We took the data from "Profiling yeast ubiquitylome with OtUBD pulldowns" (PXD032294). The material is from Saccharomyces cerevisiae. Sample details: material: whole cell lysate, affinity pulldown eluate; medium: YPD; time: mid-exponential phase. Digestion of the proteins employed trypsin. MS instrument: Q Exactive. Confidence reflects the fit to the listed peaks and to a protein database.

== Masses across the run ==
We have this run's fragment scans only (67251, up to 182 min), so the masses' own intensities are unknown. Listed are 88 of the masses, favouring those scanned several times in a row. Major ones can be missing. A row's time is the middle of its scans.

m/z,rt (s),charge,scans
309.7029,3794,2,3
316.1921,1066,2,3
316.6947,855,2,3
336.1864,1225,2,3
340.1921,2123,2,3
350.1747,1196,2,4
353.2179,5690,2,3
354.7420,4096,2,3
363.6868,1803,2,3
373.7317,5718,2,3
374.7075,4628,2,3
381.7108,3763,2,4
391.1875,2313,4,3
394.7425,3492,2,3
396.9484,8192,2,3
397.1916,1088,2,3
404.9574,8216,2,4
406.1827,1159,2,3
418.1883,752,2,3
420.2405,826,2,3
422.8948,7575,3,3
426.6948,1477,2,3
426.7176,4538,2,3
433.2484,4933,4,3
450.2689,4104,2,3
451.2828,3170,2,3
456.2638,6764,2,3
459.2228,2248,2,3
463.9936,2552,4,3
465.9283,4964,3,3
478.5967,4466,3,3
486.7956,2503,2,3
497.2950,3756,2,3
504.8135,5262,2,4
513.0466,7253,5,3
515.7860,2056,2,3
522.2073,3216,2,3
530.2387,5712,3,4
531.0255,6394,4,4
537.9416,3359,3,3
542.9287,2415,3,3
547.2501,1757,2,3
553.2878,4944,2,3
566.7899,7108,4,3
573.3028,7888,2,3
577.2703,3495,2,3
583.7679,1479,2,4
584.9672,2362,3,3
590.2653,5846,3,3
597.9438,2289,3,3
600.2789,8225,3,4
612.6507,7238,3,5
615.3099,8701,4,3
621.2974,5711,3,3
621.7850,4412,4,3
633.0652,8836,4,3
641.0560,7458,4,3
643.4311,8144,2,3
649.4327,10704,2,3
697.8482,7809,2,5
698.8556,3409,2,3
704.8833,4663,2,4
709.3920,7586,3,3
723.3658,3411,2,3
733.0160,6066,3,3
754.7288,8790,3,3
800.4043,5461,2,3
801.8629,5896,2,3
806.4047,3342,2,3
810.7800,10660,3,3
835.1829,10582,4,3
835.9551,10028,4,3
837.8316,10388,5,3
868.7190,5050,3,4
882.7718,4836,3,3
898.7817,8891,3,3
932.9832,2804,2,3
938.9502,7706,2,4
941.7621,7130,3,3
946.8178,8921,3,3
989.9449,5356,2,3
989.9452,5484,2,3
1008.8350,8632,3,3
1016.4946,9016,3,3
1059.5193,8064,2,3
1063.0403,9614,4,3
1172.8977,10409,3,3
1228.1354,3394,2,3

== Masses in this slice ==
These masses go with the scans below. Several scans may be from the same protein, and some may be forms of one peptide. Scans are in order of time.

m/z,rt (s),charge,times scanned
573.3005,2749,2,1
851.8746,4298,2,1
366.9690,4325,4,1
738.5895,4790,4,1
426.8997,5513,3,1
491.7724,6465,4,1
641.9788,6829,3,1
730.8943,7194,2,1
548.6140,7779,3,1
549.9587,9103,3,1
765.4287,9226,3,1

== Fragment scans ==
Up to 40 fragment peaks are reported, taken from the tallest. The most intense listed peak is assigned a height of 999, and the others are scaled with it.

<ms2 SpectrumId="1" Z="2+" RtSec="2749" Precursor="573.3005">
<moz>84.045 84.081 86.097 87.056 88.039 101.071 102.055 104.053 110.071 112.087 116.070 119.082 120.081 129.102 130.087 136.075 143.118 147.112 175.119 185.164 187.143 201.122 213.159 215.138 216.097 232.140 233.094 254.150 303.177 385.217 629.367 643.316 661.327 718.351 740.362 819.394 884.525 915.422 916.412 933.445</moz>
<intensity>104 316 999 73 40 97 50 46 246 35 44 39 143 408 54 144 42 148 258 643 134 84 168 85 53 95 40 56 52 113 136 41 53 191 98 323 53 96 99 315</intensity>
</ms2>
Assigned peaks:
147.112: y1 +K
385.217: y3 +HT
661.327: y5 +FE
718.351: y6 +G
819.394: y7 +T
933.445: y8 +N
213.159: b2 +LV
129.102: y1-H2O
130.087: y1-NH3
643.316: y5-H2O
915.422: y8-H2O
916.412: y8-NH3
185.164: a2
216.097: NT internal
84.045: immonium E-H2O
84.081: immonium K-NH3
86.097: immonium L/I
87.056: immonium N
102.055: immonium E
110.071: immonium H
120.081: immonium F
Sequence: LVNTGFEHTK (high)

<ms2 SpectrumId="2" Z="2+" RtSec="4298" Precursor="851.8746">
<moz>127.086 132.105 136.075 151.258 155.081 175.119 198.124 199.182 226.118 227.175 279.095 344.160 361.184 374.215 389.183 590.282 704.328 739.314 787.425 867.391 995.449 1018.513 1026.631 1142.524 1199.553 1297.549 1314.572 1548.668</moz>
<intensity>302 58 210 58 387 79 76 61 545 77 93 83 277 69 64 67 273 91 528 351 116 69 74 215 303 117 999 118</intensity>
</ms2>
Assigned peaks:
175.119: y1 +R
374.215: y4 +AGA
590.282: y6 +SE
704.328: y7 +N
867.391: y8 +Y
995.449: y9 +Q
1142.524: y10 +F
1199.553: y11 +G
1314.572: y12 +N[Deamidated]
739.314: y13++ +Y
1548.668: y14 +A
155.081: b2 +GP
226.118: b3 +A
389.183: b4 +Y
1297.549: y12-NH3
127.086: a2
198.124: a3
361.184: a4
279.095: YN[Deamidated] internal
136.075: immonium Y
Sequence: GPAYN[Deamidated]GFQYNSEAGAR (high)

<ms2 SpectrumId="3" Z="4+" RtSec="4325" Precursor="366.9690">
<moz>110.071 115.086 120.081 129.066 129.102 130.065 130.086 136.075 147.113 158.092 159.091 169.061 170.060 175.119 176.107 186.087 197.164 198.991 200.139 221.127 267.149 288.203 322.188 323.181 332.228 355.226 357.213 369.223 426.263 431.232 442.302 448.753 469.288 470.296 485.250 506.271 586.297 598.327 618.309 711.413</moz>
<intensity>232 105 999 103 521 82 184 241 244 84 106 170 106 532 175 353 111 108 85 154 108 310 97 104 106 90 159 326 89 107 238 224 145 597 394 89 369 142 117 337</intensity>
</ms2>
Assigned peaks:
147.113: y1 +K
332.228: y3 +GK
469.288: y4 +H
598.327: y5 +E
711.413: y6 +L
448.753: y8++ +GQ
357.213: b3 +KLD
470.296: b4 +L
129.102: y1-H2O
130.086: y1-NH3
442.302: a4
323.181: HGK internal
110.071: immonium H
Sequence: KLDLVGQLEHGKK (high)

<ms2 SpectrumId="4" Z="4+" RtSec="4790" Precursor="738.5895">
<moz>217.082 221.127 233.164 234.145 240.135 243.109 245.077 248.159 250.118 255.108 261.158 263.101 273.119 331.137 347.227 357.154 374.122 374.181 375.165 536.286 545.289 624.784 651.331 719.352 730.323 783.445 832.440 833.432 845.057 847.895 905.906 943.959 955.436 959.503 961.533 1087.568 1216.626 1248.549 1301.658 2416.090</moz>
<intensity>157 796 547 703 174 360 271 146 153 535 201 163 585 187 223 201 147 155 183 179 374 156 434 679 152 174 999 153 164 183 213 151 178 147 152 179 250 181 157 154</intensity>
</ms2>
Assigned peaks:
234.145: y2 +SK
347.227: y3 +I
719.352: y6 +EQD
832.440: y7 +I
545.289: y9++ +EK
1301.658: y11 +PD
651.331: y11++
943.959: y16++
273.119: b3 +GNT
536.286: y9-H2O++
255.108: b3-H2O
217.082: ES internal
245.077: DE internal
263.101: FD internal
Sequence: GNTFDEESGQAQKEEPDEKIEQDISK (fairly high)

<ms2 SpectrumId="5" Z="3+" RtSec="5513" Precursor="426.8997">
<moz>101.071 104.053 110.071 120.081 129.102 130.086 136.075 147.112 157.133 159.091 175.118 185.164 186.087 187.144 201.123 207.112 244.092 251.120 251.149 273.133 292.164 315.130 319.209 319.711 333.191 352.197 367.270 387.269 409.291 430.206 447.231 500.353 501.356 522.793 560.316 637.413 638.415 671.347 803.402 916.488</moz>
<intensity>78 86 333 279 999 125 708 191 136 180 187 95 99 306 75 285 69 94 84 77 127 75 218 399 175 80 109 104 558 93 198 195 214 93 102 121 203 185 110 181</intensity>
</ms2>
Assigned peaks:
147.112: y1 +K
333.191: y2 +W
447.231: y3 +N
560.316: y4 +L
803.402: y6 +DQ
916.488: y7 +I
522.793: y8++ +K
129.102: y1-H2O
130.086: y1-NH3
430.206: y3-NH3
671.347: y5-NH3
207.112: a2
101.071: immonium Q
136.075: immonium Y
159.091: immonium W
Sequence: AYKIDQLNWK (high)

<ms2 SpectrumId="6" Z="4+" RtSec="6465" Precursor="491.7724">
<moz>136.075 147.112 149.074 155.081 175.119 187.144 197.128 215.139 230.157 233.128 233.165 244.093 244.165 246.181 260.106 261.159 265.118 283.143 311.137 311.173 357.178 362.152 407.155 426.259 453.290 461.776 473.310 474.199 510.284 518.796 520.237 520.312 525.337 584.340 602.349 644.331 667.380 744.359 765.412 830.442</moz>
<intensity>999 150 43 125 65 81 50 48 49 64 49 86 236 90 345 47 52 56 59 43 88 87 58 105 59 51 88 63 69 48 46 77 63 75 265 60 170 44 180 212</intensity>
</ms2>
Assigned peaks:
147.112: y1 +K
246.181: y2 +V
473.310: y4 +NL
602.349: y5 +E
765.412: y6 +Y
453.290: b4
426.259: b8++
461.776: b9++ +A
518.796: b10++ +N
584.340: y5-H2O
510.284: b10-NH3++
187.144: TL-CO internal
197.128: TL-H2O internal
215.139: TL internal
244.093: EN internal
357.178: ENL internal
407.155: YEN internal
520.237: YENL internal
136.075: immonium Y
Sequence: RAPKPSTLANYYENLVK (high)

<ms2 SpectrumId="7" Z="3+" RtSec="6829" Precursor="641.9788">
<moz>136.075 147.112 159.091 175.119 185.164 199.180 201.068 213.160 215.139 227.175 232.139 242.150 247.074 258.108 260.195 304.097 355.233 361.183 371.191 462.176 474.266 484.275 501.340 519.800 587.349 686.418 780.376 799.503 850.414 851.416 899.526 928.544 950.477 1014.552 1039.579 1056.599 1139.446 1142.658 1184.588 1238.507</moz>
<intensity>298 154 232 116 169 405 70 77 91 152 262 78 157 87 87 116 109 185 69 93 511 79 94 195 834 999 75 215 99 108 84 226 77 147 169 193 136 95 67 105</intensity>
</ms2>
Assigned peaks:
175.119: y1 +R
232.139: y2 +G
361.183: y3 +E
474.266: y4 +L
587.349: y5 +I
686.418: y6 +V
899.526: y8 +NV
1014.552: y9 +D
1142.658: y10 +K
247.074: b2 +MD
304.097: b3 +G
1139.446: b9
1238.507: b10 +V
185.164: VI-CO internal
199.180: IL-CO internal
213.160: VI internal
227.175: IL internal
136.075: immonium Y
159.091: immonium W
Sequence: MDGWYEKDNVVILEGR (high)

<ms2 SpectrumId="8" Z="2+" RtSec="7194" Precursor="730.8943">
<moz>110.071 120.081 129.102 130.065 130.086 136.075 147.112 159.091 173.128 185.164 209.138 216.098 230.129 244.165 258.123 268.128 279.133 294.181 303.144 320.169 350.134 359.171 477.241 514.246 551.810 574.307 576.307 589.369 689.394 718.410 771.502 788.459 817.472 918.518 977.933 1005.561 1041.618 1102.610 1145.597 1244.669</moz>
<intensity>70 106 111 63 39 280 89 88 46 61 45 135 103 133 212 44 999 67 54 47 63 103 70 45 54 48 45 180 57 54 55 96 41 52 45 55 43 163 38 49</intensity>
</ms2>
Assigned peaks:
147.112: y1 +K
294.181: y2 +F
589.369: y5 +PVV
718.410: y6 +E
817.472: y7 +V
918.518: y8 +T
1005.561: y9 +S
1102.610: y10 +P
551.810: y10++
258.123: b2 +WA
359.171: b3 +T
129.102: y1-H2O
130.086: y1-NH3
230.129: a2
514.246: PSTVE internal
120.081: immonium F
159.091: immonium W
Sequence: WATPSTVEPVVFK (high)

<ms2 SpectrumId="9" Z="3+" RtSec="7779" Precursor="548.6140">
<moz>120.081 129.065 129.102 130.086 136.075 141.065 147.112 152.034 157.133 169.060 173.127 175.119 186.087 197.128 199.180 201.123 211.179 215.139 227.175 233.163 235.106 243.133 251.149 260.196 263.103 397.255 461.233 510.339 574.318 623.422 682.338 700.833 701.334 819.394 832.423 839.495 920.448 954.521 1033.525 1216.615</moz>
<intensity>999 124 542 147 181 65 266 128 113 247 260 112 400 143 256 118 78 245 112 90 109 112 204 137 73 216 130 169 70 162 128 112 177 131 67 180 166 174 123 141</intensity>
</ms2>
Assigned peaks:
147.112: y1 +K
260.196: y2 +L
397.255: y3 +H
510.339: y4 +I
623.422: y5 +L
839.495: y7 +SE
954.521: y8 +D
1216.615: y10 +DF
186.087: b2 +GQ
129.102: y1-H2O
130.086: y1-NH3
169.060: b2-NH3
199.180: LI-CO internal
215.139: LE-CO internal
227.175: LI internal
235.106: DF-CO internal
243.133: LE internal
251.149: IH internal
263.103: DF internal
120.081: immonium F
Sequence: GQLEDFDSELIHLK (high)
Probable second peptide in the scan: ALKEFEGGVIIITHSAEFTK, charge 4, m/z 548.30; its peaks: y6 682.338, y7 819.394, b8 832.423, y8 920.448, y9 1033.525

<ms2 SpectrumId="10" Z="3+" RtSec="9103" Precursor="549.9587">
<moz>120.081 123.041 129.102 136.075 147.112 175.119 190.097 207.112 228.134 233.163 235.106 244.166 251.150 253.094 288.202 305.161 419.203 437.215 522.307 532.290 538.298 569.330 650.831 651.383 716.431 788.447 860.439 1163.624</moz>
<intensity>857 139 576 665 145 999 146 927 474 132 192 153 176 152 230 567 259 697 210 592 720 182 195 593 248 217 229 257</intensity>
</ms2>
Assigned peaks:
175.119: y1 +R
538.298: y4 +VYT
651.383: y5 +I
788.447: y6 +H
1163.624: y9 +DFL
650.831: y10++ +H
235.106: b2 +SF
860.439: b7
207.112: a2
251.150: IH internal
253.094: HD internal
120.081: immonium F
136.075: immonium Y
Sequence: SFIHDFLHIVYTR (high)

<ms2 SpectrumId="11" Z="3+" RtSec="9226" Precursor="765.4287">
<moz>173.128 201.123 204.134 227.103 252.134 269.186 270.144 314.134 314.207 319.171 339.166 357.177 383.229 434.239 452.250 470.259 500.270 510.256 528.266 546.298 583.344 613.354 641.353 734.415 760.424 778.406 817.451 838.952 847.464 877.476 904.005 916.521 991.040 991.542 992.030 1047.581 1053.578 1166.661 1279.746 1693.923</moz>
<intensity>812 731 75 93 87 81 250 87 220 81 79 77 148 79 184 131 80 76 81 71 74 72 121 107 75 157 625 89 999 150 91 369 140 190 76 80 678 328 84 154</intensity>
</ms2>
Assigned peaks:
319.171: y3 +SGR
546.298: y5 +QV
760.424: y7 +TI
817.451: y8 +G
916.521: y9 +V
1053.578: y10 +H
1166.661: y11 +L
1279.746: y12 +L
734.415: y14++ +ST
1693.923: y16 +PE
847.464: y16++
904.005: y17++ +I
991.040: y19++ +SS
1047.581: y20++ +L
201.123: b2 +SL
314.207: b3 +L
838.952: y16-NH3++
383.229: b4-H2O
470.259: b5-H2O
583.344: b6-H2O
173.128: a2
227.103: PE internal
314.134: PES internal
528.266: PESTL internal
641.353: PESTLL internal
991.542: y19++ isotope
Sequence: SLLSSIPESTLLHVGTIQVSGR (high)

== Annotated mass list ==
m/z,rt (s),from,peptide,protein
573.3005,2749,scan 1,LVNTGFEHTK,BPL1
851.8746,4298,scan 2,GPAYN[Deamidated]GFQYNSEAGAR,BPL1
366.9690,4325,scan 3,KLDLVGQLEHGKK,ETT1
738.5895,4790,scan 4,GNTFDEESGQAQKEEPDEKIEQDISK,YDR090C
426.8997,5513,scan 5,AYKIDQLNWK,NDE1
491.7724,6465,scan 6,RAPKPSTLANYYENLVK,RPG1
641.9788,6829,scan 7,MDGWYEKDNVVILEGR,RMT2
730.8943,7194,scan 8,WATPSTVEPVVFK,RPG1
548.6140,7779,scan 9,GQLEDFDSELIHLK,SMC3
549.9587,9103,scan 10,SFIHDFLHIVYTR,DOT1
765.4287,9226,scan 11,SLLSSIPESTLLHVGTIQVSGR,BPL1

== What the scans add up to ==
- Scans 1, 2 and 11: 3 peptides of Biotin--protein ligase (BPL1, P48445). These scans cover residues 125-140, 402-423 and 508-517 of its 690 residues.
- Scans 6 and 8: 2 peptides of Eukaryotic translation initiation factor 3 subunit A (RPG1, P38249). These scans cover residues 42-54 and 272-288 of its 964 residues.